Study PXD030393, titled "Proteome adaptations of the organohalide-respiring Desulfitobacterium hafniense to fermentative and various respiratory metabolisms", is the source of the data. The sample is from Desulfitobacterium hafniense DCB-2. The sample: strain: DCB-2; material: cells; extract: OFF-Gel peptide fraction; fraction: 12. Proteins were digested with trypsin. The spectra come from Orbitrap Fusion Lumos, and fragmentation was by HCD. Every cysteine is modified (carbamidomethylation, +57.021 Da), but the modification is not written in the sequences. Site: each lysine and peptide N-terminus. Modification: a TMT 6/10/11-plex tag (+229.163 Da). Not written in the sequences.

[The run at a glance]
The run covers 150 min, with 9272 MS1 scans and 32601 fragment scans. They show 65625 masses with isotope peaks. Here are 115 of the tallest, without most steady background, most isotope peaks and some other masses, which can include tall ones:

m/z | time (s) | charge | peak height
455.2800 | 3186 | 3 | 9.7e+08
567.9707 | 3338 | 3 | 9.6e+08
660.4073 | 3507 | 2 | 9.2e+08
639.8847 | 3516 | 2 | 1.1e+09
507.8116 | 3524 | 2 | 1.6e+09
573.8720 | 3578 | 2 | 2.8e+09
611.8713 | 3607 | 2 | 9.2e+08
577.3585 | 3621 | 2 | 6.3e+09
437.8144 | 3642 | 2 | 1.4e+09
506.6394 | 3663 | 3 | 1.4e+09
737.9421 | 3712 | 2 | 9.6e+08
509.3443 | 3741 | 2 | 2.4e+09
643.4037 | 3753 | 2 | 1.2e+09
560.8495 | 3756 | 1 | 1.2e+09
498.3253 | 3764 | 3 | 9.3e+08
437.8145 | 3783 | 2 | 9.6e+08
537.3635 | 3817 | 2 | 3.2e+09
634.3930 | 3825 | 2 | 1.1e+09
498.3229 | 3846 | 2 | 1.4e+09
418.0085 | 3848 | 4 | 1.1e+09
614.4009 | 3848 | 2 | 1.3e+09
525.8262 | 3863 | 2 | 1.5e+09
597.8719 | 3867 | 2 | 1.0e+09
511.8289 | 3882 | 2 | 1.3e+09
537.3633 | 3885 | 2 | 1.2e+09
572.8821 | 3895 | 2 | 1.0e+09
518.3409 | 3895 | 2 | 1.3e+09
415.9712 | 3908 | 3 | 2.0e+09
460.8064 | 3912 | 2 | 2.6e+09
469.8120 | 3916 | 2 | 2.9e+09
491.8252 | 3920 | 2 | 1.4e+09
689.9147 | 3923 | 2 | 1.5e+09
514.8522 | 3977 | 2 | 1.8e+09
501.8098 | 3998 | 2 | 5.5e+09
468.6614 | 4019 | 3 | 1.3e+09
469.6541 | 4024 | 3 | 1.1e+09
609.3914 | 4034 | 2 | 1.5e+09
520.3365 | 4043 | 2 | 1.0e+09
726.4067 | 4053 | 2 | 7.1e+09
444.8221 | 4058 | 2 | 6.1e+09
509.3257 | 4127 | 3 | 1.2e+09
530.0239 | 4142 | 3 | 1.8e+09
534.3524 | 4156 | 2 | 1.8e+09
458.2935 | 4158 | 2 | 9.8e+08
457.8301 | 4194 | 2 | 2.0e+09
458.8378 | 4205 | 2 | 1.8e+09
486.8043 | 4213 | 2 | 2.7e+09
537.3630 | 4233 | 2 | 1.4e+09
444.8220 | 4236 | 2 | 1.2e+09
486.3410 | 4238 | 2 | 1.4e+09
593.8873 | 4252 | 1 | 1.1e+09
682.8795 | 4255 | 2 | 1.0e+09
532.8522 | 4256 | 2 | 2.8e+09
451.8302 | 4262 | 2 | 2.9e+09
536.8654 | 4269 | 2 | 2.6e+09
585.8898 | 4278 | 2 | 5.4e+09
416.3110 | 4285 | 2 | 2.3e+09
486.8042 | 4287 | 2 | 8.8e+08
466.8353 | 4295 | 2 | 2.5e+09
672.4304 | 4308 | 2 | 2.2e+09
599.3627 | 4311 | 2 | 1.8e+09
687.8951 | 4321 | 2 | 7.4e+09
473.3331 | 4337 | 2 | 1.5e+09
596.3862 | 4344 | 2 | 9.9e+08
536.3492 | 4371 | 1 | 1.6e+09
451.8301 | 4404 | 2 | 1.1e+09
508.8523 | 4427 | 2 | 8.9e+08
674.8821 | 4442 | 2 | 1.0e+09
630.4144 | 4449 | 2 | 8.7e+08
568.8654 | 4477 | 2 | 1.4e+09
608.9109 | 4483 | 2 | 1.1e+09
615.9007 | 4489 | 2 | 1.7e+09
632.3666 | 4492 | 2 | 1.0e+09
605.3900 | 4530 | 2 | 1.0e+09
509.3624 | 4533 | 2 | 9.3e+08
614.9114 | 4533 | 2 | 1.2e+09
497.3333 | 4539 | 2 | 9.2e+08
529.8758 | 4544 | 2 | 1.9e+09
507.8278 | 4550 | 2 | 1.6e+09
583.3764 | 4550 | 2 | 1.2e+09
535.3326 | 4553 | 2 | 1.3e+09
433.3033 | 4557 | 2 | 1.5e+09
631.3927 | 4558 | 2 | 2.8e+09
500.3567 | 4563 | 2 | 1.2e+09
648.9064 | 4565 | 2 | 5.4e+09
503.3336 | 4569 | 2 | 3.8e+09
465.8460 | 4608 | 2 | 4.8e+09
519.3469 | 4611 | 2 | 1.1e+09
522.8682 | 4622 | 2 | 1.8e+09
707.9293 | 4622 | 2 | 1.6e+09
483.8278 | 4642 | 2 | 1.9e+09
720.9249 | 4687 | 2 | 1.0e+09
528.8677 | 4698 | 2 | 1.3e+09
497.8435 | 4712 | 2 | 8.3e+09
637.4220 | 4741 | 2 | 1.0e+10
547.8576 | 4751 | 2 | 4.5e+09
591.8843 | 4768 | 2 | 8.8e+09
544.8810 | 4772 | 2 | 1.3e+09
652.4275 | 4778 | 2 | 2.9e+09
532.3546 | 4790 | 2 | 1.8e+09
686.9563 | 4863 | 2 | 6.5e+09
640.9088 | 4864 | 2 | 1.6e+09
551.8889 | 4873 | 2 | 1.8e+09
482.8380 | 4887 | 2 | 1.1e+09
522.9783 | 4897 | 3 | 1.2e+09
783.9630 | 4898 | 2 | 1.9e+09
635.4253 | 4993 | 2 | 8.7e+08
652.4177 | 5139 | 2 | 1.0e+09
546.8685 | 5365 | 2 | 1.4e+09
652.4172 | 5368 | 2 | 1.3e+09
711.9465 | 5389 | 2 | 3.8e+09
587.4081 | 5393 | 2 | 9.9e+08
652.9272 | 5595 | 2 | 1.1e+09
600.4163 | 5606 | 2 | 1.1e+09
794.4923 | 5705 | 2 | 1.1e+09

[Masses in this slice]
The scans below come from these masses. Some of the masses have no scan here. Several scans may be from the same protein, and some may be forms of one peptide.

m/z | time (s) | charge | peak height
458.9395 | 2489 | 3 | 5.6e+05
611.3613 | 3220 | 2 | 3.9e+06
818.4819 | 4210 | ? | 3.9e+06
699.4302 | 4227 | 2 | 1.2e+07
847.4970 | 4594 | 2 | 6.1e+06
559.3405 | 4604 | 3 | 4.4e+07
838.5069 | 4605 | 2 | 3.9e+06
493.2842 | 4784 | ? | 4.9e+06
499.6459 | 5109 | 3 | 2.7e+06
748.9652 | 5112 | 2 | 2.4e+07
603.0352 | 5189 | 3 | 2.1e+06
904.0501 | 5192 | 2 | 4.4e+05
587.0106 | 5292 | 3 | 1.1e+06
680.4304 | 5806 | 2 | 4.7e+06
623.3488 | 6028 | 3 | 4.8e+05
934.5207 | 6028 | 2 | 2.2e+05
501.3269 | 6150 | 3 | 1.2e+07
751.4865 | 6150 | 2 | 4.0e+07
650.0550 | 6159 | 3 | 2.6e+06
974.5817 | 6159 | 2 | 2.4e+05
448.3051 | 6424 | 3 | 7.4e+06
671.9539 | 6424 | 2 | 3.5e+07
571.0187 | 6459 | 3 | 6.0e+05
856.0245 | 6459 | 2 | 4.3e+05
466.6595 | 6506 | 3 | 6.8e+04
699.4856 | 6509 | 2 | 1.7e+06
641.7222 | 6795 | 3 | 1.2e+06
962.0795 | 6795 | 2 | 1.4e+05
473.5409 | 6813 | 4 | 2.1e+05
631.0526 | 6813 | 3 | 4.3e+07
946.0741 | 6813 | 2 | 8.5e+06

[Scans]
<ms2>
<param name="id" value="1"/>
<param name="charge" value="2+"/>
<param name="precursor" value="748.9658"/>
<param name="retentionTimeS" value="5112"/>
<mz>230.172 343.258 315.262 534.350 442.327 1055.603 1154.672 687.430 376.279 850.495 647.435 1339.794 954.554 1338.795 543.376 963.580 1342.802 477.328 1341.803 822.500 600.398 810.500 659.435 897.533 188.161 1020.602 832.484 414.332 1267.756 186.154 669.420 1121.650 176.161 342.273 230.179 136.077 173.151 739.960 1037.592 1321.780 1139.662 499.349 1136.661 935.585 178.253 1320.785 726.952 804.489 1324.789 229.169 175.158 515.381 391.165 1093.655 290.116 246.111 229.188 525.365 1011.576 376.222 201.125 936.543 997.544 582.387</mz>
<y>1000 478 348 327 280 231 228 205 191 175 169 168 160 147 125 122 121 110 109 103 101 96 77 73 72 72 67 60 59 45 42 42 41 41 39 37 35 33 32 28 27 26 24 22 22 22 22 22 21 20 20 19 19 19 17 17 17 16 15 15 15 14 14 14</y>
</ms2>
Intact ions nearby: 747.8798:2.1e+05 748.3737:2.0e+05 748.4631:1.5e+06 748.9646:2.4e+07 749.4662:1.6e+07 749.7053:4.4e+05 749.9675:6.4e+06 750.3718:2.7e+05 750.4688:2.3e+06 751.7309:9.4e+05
Assignment: IVTGSYLGTK [confident]
Ion assignments:
  230.172 whole tag
  343.258 b1
  315.262 a1
  534.350 y3
  442.327 b2
  1055.603 y8
  1154.672 y9
  687.430 b5
  376.279 y1
  850.495 b6
  647.435 y4
  954.554 y7
  543.376 b3
  963.580 b7
  477.328 y2
  822.500 a6
  600.398 b4
  810.500 y5
  659.435 a5
  897.533 y6
  1020.602 b8
  832.484 b6-H2O
  414.332 a2
  669.420 b5-H2O
  1121.650 b9
  136.077 immonium Y
  739.960 p-H2O++
  1037.592 y8-H2O
  1136.661 y9-H2O
  935.585 a7
  515.381 a3
  1093.655 a9
  246.111 int. TGS
  525.365 b3-H2O
  201.125 int. VT
  936.543 y7-H2O
  582.387 b4-H2O

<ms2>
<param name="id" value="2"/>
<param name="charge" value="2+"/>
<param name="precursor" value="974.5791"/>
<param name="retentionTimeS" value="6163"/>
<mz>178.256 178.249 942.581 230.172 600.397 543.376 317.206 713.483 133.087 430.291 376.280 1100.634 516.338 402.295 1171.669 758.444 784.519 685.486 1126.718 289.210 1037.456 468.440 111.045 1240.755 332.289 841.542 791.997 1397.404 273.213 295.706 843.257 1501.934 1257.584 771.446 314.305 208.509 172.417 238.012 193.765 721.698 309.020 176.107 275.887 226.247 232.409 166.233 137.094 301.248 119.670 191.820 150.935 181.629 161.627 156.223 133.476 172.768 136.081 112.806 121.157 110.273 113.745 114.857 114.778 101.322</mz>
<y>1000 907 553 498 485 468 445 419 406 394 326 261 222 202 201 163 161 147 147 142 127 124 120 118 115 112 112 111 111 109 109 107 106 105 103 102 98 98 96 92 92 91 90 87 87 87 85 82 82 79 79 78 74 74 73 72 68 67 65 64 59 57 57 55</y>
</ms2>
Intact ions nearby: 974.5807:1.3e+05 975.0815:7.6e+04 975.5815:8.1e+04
Assignment: SILGLAGTAINGAGM[Oxidation]K [confident]
Ion assignments:
  942.581 p-CH4SO++
  230.172 whole tag
  600.397 b4
  543.376 b3
  317.206 b1
  713.483 b5
  430.291 b2
  376.280 y1
  1100.634 y10-CH4SO
  516.338 y3-CH4SO
  402.295 a2
  1171.669 y11-CH4SO
  758.444 y6-CH4SO
  784.519 b6
  685.486 a5
  1126.718 b10
  289.210 a1
  1240.755 b11
  841.542 b7

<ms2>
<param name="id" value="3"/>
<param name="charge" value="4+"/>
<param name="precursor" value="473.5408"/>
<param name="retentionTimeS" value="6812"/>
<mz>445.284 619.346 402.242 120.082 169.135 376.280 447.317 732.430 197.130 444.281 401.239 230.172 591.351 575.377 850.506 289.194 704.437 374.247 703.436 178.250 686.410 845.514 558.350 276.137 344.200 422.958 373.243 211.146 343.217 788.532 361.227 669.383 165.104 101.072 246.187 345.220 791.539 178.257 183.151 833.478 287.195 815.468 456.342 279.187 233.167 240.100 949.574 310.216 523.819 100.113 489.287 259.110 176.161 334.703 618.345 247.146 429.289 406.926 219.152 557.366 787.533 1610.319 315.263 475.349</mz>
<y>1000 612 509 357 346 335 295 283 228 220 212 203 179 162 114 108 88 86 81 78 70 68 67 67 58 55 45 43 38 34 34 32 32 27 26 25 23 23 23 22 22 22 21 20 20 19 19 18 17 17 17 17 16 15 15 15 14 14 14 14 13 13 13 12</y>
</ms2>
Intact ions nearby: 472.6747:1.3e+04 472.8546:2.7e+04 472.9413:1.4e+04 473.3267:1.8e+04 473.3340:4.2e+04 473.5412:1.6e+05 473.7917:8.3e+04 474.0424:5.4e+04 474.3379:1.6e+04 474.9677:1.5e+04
Assignment: GGGAFILPVFQQAK [confident]
Ion assignments:
  445.284 int. AFIL
  619.346 b5
  120.082 immonium F
  169.135 int. PV-CO
  376.280 y1
  447.317 y2
  732.430 b6
  197.130 int. PV
  401.239 b3
  230.172 whole tag
  591.351 a5
  575.377 y3
  850.506 y5
  704.437 a6
  374.247 int. FIL
  703.436 y4
  686.410 y4-NH3
  845.514 b7
  558.350 y3-NH3
  276.137 int. FQ
  344.200 int. PVF
  373.243 a3
  211.146 int. LP
  101.072 immonium Q
  183.151 int. LP-CO
  833.478 y5-NH3
  287.195 b1
  949.574 y6
  310.216 int. LPV
  523.819 y7++
  247.146 int. VF
  219.152 int. VF-CO
  557.366 y3-H2O

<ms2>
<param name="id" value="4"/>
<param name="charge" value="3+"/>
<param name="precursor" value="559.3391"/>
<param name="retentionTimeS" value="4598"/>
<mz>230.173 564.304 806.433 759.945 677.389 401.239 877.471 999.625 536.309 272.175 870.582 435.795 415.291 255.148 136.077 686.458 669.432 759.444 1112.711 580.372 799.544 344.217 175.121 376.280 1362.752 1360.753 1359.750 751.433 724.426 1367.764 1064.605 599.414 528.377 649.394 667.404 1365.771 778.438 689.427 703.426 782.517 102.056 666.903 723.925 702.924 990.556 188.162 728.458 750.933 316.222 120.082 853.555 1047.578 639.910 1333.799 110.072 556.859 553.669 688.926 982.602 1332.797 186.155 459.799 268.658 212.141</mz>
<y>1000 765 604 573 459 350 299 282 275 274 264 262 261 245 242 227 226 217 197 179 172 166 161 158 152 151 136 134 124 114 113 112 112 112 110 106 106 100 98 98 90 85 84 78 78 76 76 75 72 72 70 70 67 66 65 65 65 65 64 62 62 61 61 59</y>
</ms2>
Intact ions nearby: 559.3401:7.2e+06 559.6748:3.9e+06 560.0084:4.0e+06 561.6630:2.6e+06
Assignment: NGYLEALGKPR [confident]
Ion assignments:
  230.173 whole tag
  564.304 b3
  806.433 b5
  677.389 b4
  401.239 b2
  877.471 b6
  999.625 y7
  536.309 a3
  272.175 y2
  870.582 y6
  435.795 y6++
  415.291 int. GK
  255.148 y2-NH3
  136.077 immonium Y
  686.458 y4
  669.432 y4-NH3
  1112.711 y8
  799.544 y5
  344.217 b1
  175.121 y1
  599.414 int. ALGK
  528.377 int. LGK
  649.394 a4
  667.404 y10++ isotope
  778.438 a5
  703.426 b9++ isotope
  782.517 y5-NH3
  102.056 immonium E
  666.903 y10++
  702.924 b9++
  990.556 b7
  316.222 a1
  853.555 y6-NH3
  1047.578 b8
  1333.799 y10 isotope
  556.859 y8++
  553.669 p-NH3+++
  982.602 y7-NH3
  1332.797 y10

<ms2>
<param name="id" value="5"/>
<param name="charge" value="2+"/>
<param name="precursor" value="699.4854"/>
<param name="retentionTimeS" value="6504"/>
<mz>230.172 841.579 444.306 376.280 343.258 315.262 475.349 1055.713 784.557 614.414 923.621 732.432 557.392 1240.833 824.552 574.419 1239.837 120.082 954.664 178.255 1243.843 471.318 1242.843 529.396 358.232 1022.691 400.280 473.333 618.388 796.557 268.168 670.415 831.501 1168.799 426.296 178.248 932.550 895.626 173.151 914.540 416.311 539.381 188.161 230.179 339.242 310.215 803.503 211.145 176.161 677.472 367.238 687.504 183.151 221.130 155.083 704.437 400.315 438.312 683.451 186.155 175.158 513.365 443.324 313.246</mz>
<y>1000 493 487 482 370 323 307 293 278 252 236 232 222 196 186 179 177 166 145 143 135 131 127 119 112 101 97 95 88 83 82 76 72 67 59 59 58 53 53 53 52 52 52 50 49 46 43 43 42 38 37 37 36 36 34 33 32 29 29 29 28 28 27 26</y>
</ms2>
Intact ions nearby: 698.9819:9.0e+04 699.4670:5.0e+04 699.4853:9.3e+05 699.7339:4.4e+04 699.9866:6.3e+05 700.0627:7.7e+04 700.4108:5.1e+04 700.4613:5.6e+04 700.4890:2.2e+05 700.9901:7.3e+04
Assignment: ITIGPLVVK [confident]
Ion assignments:
  230.172 whole tag
  841.579 y6
  444.306 b2
  376.280 y1
  343.258 b1
  315.262 a1
  475.349 y2
  1055.713 y8
  784.557 y5
  614.414 b4
  923.621 b7
  557.392 b3
  824.552 b6
  574.419 y3
  954.664 y7
  529.396 a3
  1022.691 b8
  796.557 a6
  268.168 int. IGP
  426.296 b2-H2O
  895.626 a7
  416.311 a2
  539.381 b3-H2O
  310.215 int. PLV
  211.145 int. PL
  367.238 int. GPLV
  687.504 y4
  183.151 int. PL-CO
  155.083 int. GP

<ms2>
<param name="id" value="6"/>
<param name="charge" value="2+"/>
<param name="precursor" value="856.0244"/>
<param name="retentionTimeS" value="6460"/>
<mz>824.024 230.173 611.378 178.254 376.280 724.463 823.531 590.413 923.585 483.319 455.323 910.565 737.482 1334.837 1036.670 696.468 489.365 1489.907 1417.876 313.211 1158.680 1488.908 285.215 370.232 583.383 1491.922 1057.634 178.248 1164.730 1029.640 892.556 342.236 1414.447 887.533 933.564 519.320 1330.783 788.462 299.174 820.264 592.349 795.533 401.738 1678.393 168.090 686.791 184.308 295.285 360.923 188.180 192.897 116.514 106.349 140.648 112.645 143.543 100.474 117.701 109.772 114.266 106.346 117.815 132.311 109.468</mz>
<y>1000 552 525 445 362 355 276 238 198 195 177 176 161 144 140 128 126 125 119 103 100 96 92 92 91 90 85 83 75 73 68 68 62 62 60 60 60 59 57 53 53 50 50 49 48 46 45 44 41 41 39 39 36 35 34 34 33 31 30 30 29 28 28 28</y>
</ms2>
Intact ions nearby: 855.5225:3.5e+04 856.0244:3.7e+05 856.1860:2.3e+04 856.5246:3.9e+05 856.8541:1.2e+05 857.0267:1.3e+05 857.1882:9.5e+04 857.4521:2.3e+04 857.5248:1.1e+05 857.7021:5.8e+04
Assignment: M[Oxidation]GLQIVSFTIK [confident]
Ion assignments:
  824.024 p-CH4SO++
  230.173 whole tag
  611.378 b4-CH4SO
  376.280 y1
  724.463 b5-CH4SO
  823.531 b6-CH4SO
  590.413 y3
  923.585 y6
  483.319 b3-CH4SO
  910.565 b7-CH4SO
  737.482 y4
  1334.837 y10
  1036.670 y7
  489.365 y2
  1158.680 b9-CH4SO
  370.232 b2-CH4SO
  1057.634 b8-CH4SO
  1164.730 y8
  887.533 b6
  519.320 a3
  788.462 b5
  299.174 int. GLQ

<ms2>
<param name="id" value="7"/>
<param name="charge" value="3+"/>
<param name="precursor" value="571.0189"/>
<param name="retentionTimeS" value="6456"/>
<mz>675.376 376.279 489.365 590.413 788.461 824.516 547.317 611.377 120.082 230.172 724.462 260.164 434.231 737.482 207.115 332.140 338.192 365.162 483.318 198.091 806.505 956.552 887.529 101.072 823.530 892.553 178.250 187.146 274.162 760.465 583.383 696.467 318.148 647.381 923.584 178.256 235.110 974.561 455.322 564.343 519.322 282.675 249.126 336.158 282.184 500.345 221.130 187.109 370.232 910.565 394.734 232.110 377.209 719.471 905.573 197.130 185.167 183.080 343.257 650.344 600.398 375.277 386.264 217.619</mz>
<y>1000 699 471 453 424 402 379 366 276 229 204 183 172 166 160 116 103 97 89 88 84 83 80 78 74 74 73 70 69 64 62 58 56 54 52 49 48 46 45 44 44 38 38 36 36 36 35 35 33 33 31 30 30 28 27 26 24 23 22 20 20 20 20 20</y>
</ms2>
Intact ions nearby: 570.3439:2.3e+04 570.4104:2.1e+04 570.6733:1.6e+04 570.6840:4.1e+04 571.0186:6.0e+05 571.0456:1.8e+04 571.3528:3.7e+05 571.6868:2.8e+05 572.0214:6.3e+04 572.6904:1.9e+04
The same neutral mass as scan 6, at another charge and at about the same time. Shared peaks include that scan's b5, b6, y1, y2, y3, y4 and y6.
Assignment: M[Oxidation]GLQIVSFTIK [confident]
Ion assignments:
  675.376 b4
  376.279 y1
  489.365 y2
  590.413 y3
  788.461 b5
  824.516 y5
  547.317 b3
  611.377 b4-CH4SO
  120.082 immonium F
  230.172 whole tag
  724.462 b5-CH4SO
  434.231 b2
  737.482 y4
  207.115 int. SF-CO
  483.318 b3-CH4SO
  806.505 y5-H2O
  956.552 b7-H2O
  887.529 b6
  101.072 immonium Q
  823.530 b6-CH4SO
  760.465 a5
  318.148 int. SFT-H2O
  647.381 a4
  923.584 y6
  235.110 int. SF
  974.561 b7
  519.322 a3
  249.126 int. FT
  336.158 int. SFT
  221.130 int. FT-CO
  187.109 int. VS
  370.232 b2-CH4SO
  910.565 b7-CH4SO
  377.209 b1
  719.471 y4-H2O
  905.573 y6-H2O

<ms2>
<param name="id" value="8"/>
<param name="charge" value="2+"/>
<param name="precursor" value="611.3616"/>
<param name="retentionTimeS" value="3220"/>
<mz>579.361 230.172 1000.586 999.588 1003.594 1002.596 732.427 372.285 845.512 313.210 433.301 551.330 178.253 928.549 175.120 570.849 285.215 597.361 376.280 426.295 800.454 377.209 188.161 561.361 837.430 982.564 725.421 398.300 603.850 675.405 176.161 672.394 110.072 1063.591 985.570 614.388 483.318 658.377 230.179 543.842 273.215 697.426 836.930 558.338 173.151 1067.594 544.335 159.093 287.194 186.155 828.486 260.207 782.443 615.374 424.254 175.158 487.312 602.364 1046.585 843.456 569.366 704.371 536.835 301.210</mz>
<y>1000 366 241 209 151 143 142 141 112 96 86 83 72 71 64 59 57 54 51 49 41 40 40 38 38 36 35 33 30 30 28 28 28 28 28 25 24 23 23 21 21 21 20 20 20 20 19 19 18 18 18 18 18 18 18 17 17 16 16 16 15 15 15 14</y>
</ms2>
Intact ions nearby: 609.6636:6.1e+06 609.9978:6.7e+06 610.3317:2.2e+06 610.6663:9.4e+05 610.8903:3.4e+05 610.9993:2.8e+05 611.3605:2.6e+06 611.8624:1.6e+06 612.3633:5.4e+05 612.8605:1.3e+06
Assignment: M[Oxidation]IGNQGK [fairly confident]
Ion assignments:
  579.361 p-CH4SO++
  230.172 whole tag
  732.427 y5
  845.512 y6
  433.301 y2
  597.361 b4-CH4SO
  376.280 y1
  426.295 b2-CH4SO
  377.209 b1
  561.361 y3
  725.421 b5-CH4SO
  675.405 y4
  483.318 b3-CH4SO
  658.377 y4-NH3
  544.335 y3-NH3
  828.486 y6-NH3
  782.443 b6-CH4SO

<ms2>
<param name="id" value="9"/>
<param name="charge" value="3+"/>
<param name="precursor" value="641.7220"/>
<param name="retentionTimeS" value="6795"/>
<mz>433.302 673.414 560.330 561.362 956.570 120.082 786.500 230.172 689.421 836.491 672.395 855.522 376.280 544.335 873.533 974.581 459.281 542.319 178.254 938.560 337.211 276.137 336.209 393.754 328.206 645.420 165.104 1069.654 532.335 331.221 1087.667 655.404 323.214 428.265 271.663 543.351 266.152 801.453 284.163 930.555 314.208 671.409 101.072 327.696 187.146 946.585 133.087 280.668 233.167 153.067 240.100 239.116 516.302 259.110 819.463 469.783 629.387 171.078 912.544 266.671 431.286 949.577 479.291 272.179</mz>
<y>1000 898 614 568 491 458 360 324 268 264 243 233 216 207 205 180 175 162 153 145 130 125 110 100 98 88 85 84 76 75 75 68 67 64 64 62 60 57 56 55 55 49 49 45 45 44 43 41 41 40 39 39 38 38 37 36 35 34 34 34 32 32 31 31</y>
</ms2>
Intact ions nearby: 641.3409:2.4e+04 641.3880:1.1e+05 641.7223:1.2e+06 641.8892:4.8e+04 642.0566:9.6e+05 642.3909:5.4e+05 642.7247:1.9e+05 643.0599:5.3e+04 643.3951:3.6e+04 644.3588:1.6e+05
Assignment: TQTILSTLFQQGK [confident]
Ion assignments:
  433.302 y2
  673.414 b4
  560.330 b3
  561.362 y3
  956.570 b7-H2O
  120.082 immonium F
  786.500 b5
  230.172 whole tag
  689.421 y4
  836.491 y5
  672.395 y4-NH3
  855.522 b6-H2O
  376.280 y1
  544.335 y3-NH3
  873.533 b6
  974.581 b7
  459.281 b2
  542.319 b3-H2O
  276.137 int. FQ
  645.420 a4
  1069.654 b8-H2O
  532.335 a3
  331.221 b1
  1087.667 b8
  655.404 b4-H2O
  543.351 y3-H2O
  314.208 int. ILS
  671.409 y4-H2O
  101.072 immonium Q
  946.585 a7
  819.463 y5-NH3
  431.286 a2
  949.577 y6

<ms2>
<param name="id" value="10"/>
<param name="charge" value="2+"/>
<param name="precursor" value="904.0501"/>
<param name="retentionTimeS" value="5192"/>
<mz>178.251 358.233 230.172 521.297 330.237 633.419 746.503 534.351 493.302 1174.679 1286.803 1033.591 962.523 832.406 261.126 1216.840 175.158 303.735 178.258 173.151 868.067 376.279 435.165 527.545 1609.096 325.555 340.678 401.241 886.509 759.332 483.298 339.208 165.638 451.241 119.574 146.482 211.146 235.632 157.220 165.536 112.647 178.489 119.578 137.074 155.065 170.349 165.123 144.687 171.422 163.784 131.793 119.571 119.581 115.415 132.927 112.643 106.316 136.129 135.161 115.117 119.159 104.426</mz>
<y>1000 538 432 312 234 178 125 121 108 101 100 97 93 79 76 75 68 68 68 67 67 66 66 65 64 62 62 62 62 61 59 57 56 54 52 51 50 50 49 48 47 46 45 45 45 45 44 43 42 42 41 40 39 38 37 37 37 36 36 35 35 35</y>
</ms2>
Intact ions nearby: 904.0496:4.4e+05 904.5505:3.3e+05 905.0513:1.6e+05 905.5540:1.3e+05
Assignment: QYPVGTSVIVTGK [confident]
Ion assignments:
  358.233 b1
  230.172 whole tag
  521.297 b2
  330.237 a1
  633.419 y4
  746.503 y5
  534.351 y3
  493.302 a2
  1174.679 b9
  1286.803 y11
  962.523 b7
  376.279 y1
  401.241 int. TSVI

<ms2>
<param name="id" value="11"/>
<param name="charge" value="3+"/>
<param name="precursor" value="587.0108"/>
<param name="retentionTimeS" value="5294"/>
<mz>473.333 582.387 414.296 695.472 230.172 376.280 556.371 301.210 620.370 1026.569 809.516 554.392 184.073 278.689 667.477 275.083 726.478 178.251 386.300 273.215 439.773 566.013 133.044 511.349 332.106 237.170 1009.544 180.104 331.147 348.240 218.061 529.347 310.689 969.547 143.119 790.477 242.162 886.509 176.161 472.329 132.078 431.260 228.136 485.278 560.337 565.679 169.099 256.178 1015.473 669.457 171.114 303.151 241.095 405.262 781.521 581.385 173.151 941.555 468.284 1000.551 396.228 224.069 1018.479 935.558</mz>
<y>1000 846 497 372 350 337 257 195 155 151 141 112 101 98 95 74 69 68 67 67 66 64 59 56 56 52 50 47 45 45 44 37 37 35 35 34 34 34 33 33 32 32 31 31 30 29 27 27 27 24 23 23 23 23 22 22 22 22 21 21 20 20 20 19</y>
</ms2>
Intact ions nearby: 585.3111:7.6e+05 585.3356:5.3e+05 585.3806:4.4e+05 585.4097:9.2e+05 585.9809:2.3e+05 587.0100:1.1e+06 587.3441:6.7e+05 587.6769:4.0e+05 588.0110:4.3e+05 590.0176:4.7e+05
Assignment: ALPAINCGIM[Oxidation]PK [confident]
Ion assignments:
  473.333 y2
  582.387 b4
  414.296 b2
  695.472 b5
  230.172 whole tag
  376.280 y1
  556.371 y3-CH4SO
  301.210 b1
  620.370 y3
  1026.569 b8
  809.516 b6
  554.392 a4
  278.689 y3-CH4SO++
  667.477 a5
  275.083 int. NC
  726.478 y5-CH4SO
  386.300 a2
  273.215 a1
  133.044 immonium C(cam)
  511.349 b3
  332.106 int. NCG
  237.170 y2++
  1009.544 b8-NH3
  331.147 int. CGI
  218.061 int. CG
  310.689 y3++
  969.547 b7
  143.119 int. GI-CO
  790.477 y5
  886.509 y6-CH4SO
  228.136 int. IN
  565.679 p-CH4SO+++
  169.099 int. PA
  669.457 y4-CH4SO
  171.114 int. GI
  781.521 a6
  941.555 a7
  1000.551 y7-CH4SO
  396.228 int. PAIN

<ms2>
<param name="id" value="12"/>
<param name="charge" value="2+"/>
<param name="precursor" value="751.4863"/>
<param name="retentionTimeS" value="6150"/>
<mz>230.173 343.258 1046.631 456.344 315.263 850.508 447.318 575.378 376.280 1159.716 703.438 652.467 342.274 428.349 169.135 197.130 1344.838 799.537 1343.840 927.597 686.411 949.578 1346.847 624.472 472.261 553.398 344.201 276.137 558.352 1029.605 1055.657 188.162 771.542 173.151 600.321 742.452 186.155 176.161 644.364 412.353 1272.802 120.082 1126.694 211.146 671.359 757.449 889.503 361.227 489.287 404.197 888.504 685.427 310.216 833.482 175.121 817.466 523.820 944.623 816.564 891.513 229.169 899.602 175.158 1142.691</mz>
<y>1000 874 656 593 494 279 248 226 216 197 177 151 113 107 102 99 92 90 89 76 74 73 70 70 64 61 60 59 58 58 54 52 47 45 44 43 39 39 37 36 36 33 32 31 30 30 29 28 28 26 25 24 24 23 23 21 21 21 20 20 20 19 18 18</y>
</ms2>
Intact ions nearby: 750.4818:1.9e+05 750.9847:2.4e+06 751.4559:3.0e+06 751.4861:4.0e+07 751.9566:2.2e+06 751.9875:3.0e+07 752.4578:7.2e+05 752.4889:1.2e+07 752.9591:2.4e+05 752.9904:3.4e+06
Against scan 3, this peptide measures about 389.18 Da lighter. Shared peaks include that scan's y1, y2, y3, y4, y5, y6 and y7++. Shifted by that mass: scan 3's b6 to 343.258 (b1 here), b7 to 456.344 (b2 here).
Assignment: ILPVFQQAK [confident]
Ion assignments:
  230.173 whole tag
  343.258 b1
  1046.631 y7
  456.344 b2
  315.263 a1
  850.508 y5
  447.318 y2
  575.378 y3
  376.280 y1
  1159.716 y8
  703.438 y4
  652.467 b4
  428.349 a2
  169.135 int. PV-CO
  197.130 int. PV
  799.537 b5
  927.597 b6
  686.411 y4-NH3
  949.578 y6
  624.472 a4
  472.261 int. PVFQ
  553.398 b3
  344.201 int. PVF
  276.137 int. FQ
  558.352 y3-NH3
  1029.605 y7-NH3
  1055.657 b7
  771.542 a5
  600.321 int. PVFQQ
  120.082 immonium F
  1126.694 b8
  211.146 int. LP
  671.359 int. PVFQQA
  404.197 int. FQQ
  685.427 y4-H2O
  310.216 int. LPV
  833.482 y5-NH3
  523.820 y7++
  899.602 a6
  1142.691 y8-NH3

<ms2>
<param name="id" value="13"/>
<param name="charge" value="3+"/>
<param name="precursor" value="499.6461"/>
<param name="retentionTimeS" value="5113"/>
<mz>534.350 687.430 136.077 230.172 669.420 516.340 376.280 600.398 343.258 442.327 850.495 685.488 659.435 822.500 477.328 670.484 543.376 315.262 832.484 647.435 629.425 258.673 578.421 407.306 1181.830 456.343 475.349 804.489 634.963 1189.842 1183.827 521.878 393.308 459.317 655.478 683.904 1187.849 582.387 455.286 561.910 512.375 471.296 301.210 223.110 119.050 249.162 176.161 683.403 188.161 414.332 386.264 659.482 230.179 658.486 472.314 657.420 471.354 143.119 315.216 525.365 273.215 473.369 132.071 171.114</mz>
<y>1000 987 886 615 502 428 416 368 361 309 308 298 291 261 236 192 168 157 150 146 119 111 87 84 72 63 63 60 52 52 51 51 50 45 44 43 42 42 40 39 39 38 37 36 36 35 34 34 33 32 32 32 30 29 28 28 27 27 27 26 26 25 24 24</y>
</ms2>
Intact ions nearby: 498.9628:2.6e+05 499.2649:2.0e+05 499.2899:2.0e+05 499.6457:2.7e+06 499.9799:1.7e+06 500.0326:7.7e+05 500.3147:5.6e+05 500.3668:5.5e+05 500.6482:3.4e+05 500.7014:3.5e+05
The same neutral mass as scan 1, in a different charge state and at about the same time. The peaks in common include that scan's b3, b4, b5, b6, y1, y2, y3 and y4.
Assignment: IVTGSYLGTK [confident]
Ion assignments:
  534.350 y3
  687.430 b5
  136.077 immonium Y
  230.172 whole tag
  669.420 b5-H2O
  516.340 y3-H2O
  376.280 y1
  600.398 b4
  343.258 b1
  442.327 b2
  850.495 b6
  659.435 a5
  822.500 a6
  477.328 y2
  543.376 b3
  315.262 a1
  832.484 b6-H2O
  647.435 y4
  629.425 y4-H2O
  258.673 y3-H2O++
  459.317 y2-H2O
  582.387 b4-H2O
  414.332 a2
  143.119 int. LG-CO
  315.216 y4-H2O++
  525.365 b3-H2O
  171.114 int. LG

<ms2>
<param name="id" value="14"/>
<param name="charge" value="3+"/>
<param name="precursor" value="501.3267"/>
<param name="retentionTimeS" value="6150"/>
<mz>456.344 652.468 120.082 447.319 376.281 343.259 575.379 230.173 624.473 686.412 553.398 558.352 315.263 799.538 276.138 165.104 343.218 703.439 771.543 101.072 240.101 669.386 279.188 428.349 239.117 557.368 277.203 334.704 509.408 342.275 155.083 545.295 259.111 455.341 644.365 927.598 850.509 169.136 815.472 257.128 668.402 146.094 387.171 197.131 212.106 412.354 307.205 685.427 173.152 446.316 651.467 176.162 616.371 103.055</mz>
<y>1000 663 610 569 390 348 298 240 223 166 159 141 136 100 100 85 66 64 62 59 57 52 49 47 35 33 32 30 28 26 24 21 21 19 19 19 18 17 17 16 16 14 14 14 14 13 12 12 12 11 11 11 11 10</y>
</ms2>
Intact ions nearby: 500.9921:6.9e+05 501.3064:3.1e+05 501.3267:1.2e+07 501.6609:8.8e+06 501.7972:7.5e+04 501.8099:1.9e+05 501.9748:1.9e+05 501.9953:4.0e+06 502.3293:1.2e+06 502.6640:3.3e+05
The same neutral mass as scan 12, at another charge and at about the same time. The peaks in common include scan 12's b4, b5, b6, y1, y2, y3, y4 and y5.
Assignment: ILPVFQQAK [confident]
Ion assignments:
  456.344 b2
  652.468 b4
  120.082 immonium F
  447.319 y2
  376.281 y1
  343.259 b1
  575.379 y3
  230.173 whole tag
  624.473 a4
  686.412 y4-NH3
  553.398 b3
  558.352 y3-NH3
  315.263 a1
  799.538 b5
  276.138 int. FQ
  703.439 y4
  771.543 a5
  101.072 immonium Q
  428.349 a2
  557.368 y3-H2O
  927.598 b6
  850.509 y5
  169.136 int. PV-CO
  257.128 int. QQ
  197.131 int. PV
  685.427 y4-H2O

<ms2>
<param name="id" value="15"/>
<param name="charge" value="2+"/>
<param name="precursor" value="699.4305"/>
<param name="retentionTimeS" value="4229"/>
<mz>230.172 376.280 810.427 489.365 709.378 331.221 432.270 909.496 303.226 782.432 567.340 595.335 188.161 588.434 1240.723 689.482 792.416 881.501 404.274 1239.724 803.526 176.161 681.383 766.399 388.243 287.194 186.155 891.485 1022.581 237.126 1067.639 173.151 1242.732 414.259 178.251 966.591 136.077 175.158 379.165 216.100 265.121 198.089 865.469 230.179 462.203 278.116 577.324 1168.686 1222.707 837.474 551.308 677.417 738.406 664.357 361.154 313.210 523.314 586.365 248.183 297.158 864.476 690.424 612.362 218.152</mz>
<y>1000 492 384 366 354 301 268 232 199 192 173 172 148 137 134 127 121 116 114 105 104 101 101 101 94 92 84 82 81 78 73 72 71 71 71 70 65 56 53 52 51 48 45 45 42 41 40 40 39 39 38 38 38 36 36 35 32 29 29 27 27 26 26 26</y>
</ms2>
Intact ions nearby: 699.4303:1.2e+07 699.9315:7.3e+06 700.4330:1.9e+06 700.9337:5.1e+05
Assignment: TTYNTVIK [confident]
Ion assignments:
  230.172 whole tag
  376.280 y1
  810.427 b5
  489.365 y2
  709.378 b4
  331.221 b1
  432.270 b2
  909.496 b6
  303.226 a1
  782.432 a5
  567.340 a3
  595.335 b3
  588.434 y3
  689.482 y4
  792.416 b5-H2O
  881.501 a6
  404.274 a2
  803.526 y5
  681.383 a4
  891.485 b6-H2O
  1022.581 b7
  237.126 int. TY-CO
  1067.639 y7
  414.259 b2-H2O
  966.591 y6
  136.077 immonium Y
  379.165 int. TYN
  216.100 int. NT
  265.121 int. TY
  198.089 int. NT-H2O
  278.116 int. YN
  577.324 b3-H2O
  361.154 int. TYN-H2O
  690.424 p-H2O++

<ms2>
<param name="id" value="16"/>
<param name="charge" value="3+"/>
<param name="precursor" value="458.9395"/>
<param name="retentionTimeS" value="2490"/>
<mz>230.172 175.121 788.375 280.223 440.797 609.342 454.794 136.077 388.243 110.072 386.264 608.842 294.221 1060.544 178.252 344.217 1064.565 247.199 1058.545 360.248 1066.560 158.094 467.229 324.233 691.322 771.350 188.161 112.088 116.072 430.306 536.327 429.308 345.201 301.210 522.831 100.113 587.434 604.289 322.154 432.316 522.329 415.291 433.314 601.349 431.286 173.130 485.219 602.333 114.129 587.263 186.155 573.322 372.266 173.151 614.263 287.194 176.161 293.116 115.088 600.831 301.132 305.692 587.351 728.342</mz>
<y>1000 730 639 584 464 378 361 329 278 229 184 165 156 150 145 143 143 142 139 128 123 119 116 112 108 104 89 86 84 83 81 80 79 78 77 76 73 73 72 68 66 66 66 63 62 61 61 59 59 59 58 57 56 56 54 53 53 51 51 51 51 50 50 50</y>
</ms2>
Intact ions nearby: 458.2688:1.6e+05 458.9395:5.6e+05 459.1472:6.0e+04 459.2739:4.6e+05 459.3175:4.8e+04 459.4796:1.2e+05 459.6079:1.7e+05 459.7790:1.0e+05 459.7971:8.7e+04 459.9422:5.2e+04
Assignment: KPSHYER [confident]
Ion assignments:
  230.172 whole tag
  175.121 y1
  788.375 y6
  454.794 b4++
  136.077 immonium Y
  110.072 immonium H
  386.264 b3++
  294.221 b1++
  158.094 y1-NH3
  467.229 y3
  691.322 y5
  771.350 y6-NH3
  112.088 immonium R-NH3
  536.327 b5++
  587.434 b1
  604.289 y4
  322.154 int. PSH
  485.219 int. PSHY
  587.263 y4-NH3
  614.263 int. PSHYE

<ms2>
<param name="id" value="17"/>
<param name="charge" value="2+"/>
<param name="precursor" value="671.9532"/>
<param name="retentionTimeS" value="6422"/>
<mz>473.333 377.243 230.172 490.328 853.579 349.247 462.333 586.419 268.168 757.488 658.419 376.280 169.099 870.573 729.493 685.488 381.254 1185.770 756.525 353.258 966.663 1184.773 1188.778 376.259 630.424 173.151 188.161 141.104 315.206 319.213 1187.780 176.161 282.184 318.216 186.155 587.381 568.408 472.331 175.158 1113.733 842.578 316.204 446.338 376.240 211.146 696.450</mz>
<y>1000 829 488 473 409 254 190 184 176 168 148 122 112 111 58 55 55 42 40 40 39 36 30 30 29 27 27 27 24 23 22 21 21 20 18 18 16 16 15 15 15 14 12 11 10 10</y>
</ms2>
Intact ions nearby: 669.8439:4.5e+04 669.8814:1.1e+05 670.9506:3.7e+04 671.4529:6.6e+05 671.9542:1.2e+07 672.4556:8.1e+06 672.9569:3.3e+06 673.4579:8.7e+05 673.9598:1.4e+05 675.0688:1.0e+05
Assignment: FIPAVLPK [confident]
Ion assignments:
  473.333 y2
  377.243 b1
  230.172 whole tag
  490.328 b2
  853.579 y6
  349.247 a1
  462.333 a2
  586.419 y3
  268.168 int. PAV
  757.488 b5
  658.419 b4
  376.280 y1
  169.099 int. PA
  870.573 b6
  729.493 a5
  685.488 y4
  381.254 int. IPAV
  756.525 y5
  966.663 y7
  630.424 a4
  141.104 int. PA-CO
  282.184 int. IPA
  587.381 b3
  568.408 y3-H2O
  842.578 a6
  211.146 int. IP

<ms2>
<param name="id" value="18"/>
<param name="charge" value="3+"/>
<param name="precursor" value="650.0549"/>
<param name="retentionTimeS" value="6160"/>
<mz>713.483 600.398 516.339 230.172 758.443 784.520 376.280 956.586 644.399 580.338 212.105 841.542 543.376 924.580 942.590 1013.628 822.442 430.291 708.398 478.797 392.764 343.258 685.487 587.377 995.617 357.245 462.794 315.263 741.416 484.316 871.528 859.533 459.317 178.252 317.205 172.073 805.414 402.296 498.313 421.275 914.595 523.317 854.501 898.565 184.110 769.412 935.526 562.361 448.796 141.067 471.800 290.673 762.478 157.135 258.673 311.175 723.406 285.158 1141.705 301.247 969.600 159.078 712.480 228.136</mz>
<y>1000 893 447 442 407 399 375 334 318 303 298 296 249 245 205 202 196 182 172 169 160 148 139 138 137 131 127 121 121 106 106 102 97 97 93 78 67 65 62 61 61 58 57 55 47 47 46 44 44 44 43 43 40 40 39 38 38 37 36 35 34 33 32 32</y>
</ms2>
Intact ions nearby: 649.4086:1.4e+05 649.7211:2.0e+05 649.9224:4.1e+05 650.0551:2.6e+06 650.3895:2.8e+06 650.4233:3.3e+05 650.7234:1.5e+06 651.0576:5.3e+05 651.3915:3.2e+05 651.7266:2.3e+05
Same neutral mass as scan 2, in a different charge state and at about the same time. Shared peaks include that scan's b1, b2, b3, b4, b5, b6, b7 and y1.
Assignment: SILGLAGTAINGAGM[Oxidation]K [confident]
Ion assignments:
  713.483 b5
  600.398 b4
  516.339 y3-CH4SO
  230.172 whole tag
  758.443 y6-CH4SO
  784.520 b6
  376.280 y1
  644.399 y5-CH4SO
  580.338 y3
  841.542 b7
  543.376 b3
  924.580 b8-H2O
  942.590 b8
  1013.628 b9
  822.442 y6
  430.291 b2
  708.398 y5
  685.487 a5
  587.377 y4-CH4SO
  995.617 b9-H2O
  871.528 y7-CH4SO
  459.317 y2-CH4SO
  317.205 b1
  172.073 int. NG
  805.414 y6-NH3
  402.296 a2
  914.595 a8
  523.317 y2
  935.526 y7
  141.067 int. GT-H2O
  290.673 y3++
  258.673 y3-CH4SO++
  285.158 int. ING
  159.078 int. GT
  228.136 int. IN

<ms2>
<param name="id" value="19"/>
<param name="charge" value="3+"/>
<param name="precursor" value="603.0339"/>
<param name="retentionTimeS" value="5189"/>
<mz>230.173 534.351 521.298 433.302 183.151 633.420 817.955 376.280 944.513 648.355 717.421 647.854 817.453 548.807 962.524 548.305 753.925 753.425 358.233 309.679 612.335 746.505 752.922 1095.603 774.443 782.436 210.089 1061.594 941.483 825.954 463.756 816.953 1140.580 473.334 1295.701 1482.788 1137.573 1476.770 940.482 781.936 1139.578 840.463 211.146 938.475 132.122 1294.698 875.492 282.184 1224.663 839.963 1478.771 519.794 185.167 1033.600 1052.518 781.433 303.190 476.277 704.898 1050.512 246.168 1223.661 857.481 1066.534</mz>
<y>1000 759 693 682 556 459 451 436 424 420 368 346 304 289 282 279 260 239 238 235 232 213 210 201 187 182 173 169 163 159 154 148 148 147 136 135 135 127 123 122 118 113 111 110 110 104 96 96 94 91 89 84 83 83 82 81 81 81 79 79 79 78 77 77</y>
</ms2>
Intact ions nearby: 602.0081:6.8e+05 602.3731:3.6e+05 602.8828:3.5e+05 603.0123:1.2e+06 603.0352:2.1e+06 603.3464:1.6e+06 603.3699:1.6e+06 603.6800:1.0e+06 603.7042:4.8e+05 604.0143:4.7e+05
Same neutral mass as scan 10, at another charge and at about the same time. The peaks in common include scan 10's b1, b2, b7, y1, y3, y4 and y5.
Assignment: QYPVGTSVIVTGK [confident]
Ion assignments:
  230.173 whole tag
  534.351 y3
  521.298 b2
  433.302 y2
  633.420 y4
  376.280 y1
  944.513 b7-H2O
  717.421 b4
  962.524 b7
  358.233 b1
  746.505 y5
  774.443 b5
  1061.594 b8
  875.492 b6
  1033.600 a8
  857.481 b6-H2O

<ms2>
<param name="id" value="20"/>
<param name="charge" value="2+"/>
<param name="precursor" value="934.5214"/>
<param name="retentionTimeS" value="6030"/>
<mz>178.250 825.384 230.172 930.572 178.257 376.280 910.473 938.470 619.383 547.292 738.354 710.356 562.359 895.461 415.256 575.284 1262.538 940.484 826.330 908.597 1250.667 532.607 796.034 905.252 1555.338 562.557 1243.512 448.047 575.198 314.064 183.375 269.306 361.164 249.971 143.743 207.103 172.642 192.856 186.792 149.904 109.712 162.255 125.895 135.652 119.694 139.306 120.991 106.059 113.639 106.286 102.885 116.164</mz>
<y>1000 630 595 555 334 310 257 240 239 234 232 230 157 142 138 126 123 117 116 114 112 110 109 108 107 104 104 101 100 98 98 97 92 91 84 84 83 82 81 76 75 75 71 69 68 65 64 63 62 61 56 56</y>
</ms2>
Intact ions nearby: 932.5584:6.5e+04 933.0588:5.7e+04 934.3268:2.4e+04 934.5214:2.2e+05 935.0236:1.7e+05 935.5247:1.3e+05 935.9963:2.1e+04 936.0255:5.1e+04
Assignment: GQCYSIPTLGWK [confident]
Ion assignments:
  825.384 b5
  230.172 whole tag
  930.572 y6
  376.280 y1
  910.473 a6
  938.470 b6
  619.383 y3
  547.292 a3
  738.354 b4
  710.356 a4
  562.359 y2
  415.256 b2
  575.284 b3

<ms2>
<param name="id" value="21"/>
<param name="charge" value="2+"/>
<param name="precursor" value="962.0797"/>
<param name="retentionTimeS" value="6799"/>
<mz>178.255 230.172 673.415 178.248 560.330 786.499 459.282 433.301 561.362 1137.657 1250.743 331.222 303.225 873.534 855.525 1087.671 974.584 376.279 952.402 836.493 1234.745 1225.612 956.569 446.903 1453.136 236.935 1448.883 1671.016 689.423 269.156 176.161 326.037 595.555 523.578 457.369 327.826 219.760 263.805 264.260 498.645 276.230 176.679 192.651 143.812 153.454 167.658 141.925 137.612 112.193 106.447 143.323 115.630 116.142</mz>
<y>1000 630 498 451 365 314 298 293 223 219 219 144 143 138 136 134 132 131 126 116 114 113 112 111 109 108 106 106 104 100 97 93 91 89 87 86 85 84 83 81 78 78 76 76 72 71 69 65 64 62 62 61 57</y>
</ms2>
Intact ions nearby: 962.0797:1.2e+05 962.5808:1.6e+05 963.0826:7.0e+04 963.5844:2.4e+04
The same neutral mass as scan 9, in a different charge state and at about the same time. Recurring here: scan 9's b6, b7, b8, y1, y2, y3, y4 and y5.
Assignment: TQTILSTLFQQGK [confident]
Ion assignments:
  230.172 whole tag
  673.415 b4
  560.330 b3
  786.499 b5
  459.282 b2
  433.301 y2
  561.362 y3
  1137.657 y8
  1250.743 y9
  331.222 b1
  303.225 a1
  873.534 b6
  855.525 b6-H2O
  1087.671 b8
  974.584 b7
  376.279 y1
  836.493 y5
  1234.745 b9
  956.569 b7-H2O
  689.423 y4

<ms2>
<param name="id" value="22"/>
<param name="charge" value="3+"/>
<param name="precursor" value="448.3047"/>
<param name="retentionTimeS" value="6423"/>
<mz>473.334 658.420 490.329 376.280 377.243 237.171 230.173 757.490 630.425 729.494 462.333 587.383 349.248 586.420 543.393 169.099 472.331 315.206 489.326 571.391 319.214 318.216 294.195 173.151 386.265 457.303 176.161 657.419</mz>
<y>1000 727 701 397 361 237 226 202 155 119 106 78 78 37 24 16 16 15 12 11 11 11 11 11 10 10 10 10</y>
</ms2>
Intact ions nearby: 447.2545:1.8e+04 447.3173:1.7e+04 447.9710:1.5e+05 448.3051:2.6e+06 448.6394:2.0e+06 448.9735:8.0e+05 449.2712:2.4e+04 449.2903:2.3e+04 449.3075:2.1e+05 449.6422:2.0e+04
The same neutral mass as scan 17, in a different charge state and at about the same time. Shared peaks include that scan's b1, b2, b3, b4, b5, y1, y2 and y3.
Assignment: FIPAVLPK [confident]
Ion assignments:
  473.334 y2
  658.420 b4
  490.329 b2
  376.280 y1
  377.243 b1
  237.171 y2++
  230.173 whole tag
  757.490 b5
  630.425 a4
  729.494 a5
  462.333 a2
  587.383 b3
  349.248 a1
  586.420 y3
  169.099 int. PA

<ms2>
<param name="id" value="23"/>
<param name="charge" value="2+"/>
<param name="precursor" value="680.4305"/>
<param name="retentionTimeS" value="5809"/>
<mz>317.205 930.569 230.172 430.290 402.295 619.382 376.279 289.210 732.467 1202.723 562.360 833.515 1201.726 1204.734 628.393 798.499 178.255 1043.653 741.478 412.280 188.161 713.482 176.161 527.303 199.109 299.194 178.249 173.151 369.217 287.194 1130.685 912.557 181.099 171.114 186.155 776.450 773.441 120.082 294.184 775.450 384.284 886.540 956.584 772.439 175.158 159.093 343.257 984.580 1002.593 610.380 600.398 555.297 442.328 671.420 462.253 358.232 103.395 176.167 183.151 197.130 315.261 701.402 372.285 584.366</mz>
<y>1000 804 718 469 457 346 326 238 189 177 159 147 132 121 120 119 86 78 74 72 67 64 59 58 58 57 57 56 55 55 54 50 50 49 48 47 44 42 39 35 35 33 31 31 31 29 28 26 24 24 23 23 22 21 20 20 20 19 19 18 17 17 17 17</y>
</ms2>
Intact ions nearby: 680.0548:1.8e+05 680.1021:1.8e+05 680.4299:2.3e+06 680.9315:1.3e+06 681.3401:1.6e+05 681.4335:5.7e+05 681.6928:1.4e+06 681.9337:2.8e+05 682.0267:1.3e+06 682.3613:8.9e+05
Against scan 20, the neutral mass is about 508.18 Da lighter. Shared peaks include that scan's y1, y2, y3 and y6. Shifted by that mass: that scan's b5 to 317.205 (b1 here), b6 to 430.290 (b2 here).
Assignment: SIPTLGWK [confident]
Ion assignments:
  317.205 b1
  930.569 y6
  230.172 whole tag
  430.290 b2
  402.295 a2
  619.382 y3
  376.279 y1
  289.210 a1
  732.467 y4
  562.360 y2
  833.515 y5
  628.393 b4
  798.499 b6
  1043.653 y7
  741.478 b5
  412.280 b2-H2O
  713.482 a5
  199.109 int. PT
  369.217 int. PTLG
  912.557 y6-H2O
  181.099 int. PT-H2O
  171.114 int. LG
  956.584 a7
  159.093 immonium W
  984.580 b7
  610.380 b4-H2O
  600.398 a4
  555.297 int. PTLGW
  671.420 p-H2O++

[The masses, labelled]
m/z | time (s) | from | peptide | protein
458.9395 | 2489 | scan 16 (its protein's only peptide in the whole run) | KPSHYER | Nitrilase/cyanide hydratase and apolipoprotein N-acyltransferase (B8FQF6) (rests on one peptide)
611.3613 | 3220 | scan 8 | M[Oxidation]IGNQGK | ATP-dependent DNA helicase RecG (B8FS62)
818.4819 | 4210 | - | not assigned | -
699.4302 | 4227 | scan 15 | TTYNTVIK | Uncharacterized protein (B8FZ59)
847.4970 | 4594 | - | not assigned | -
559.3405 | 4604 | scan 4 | NGYLEALGKPR | Band 7 protein (B8G2I2)
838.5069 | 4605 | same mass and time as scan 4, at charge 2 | NGYLEALGKPR | Band 7 protein (B8G2I2)
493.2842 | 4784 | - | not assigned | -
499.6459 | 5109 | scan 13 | IVTGSYLGTK | Band 7 protein (B8G2I2)
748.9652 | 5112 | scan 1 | IVTGSYLGTK | Band 7 protein (B8G2I2)
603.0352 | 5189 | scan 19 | QYPVGTSVIVTGK | ATP-dependent DNA helicase RecG (B8FS62)
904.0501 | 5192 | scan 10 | QYPVGTSVIVTGK | ATP-dependent DNA helicase RecG (B8FS62)
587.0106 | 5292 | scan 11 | ALPAINCGIM[Oxidation]PK | Transcriptional regulator, LysR family (B8FQH9)
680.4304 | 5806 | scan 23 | SIPTLGWK | CRISPR-associated protein Cas5 (B8FSK6)
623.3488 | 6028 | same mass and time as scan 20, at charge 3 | GQCYSIPTLGWK | CRISPR-associated protein Cas5 (B8FSK6)
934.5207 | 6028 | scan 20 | GQCYSIPTLGWK | CRISPR-associated protein Cas5 (B8FSK6)
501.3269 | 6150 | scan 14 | ILPVFQQAK | Band 7 protein (B8G2I2)
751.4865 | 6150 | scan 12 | ILPVFQQAK | Band 7 protein (B8G2I2)
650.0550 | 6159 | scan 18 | SILGLAGTAINGAGM[Oxidation]K | Uncharacterized protein (B8FZ59)
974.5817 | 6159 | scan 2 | SILGLAGTAINGAGM[Oxidation]K | Uncharacterized protein (B8FZ59)
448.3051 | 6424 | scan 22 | FIPAVLPK | rpe
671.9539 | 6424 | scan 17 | FIPAVLPK | rpe
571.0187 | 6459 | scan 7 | M[Oxidation]GLQIVSFTIK | Band 7 protein (B8G2I2)
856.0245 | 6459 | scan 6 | M[Oxidation]GLQIVSFTIK | Band 7 protein (B8G2I2)
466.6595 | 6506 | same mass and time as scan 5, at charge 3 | ITIGPLVVK | rpe
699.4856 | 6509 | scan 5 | ITIGPLVVK | rpe
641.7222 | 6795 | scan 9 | TQTILSTLFQQGK | Transcriptional regulator, LysR family (B8FQH9)
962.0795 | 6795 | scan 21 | TQTILSTLFQQGK | Transcriptional regulator, LysR family (B8FQH9)
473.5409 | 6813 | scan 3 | GGGAFILPVFQQAK | Band 7 protein (B8G2I2)
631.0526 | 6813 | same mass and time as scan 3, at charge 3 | GGGAFILPVFQQAK | Band 7 protein (B8G2I2)
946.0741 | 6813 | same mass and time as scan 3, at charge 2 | GGGAFILPVFQQAK | Band 7 protein (B8G2I2)

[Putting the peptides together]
- Scans 1, 3, 4, 6, 7, 12, 13 and 14: 5 peptides of Band 7 protein (Dhaf_3314, B8G2I2). These scans cover residues 36-45, 61-74, 176-186 and 192-202 of its 495 residues.
- Scans 2, 15 and 18: 2 peptides of Uncharacterized protein (Dhaf_4816, B8FZ59). These scans cover residues 2-9 and 222-237 of its 317 residues.
- Scans 5, 17 and 22: 2 peptides of Ribulose-phosphate 3-epimerase (rpe, B8FS70). These scans cover residues 44-52 and 147-154 of its 224 residues.
- Scans 8, 10 and 19: 2 peptides of ATP-dependent DNA helicase RecG (Dhaf_3834, B8FS62). These scans cover residues 1-7 and 238-250 of its 805 residues.
- Scans 9, 11 and 21: 2 peptides of Transcriptional regulator, LysR family (Dhaf_1826, B8FQH9). These scans cover residues 95-106 and 127-139 of its 327 residues.
- Scans 20 and 23: 2 peptides of CRISPR-associated protein Cas5 (Dhaf_2183, B8FSK6). These scans cover residues 146-157 of its 224 residues.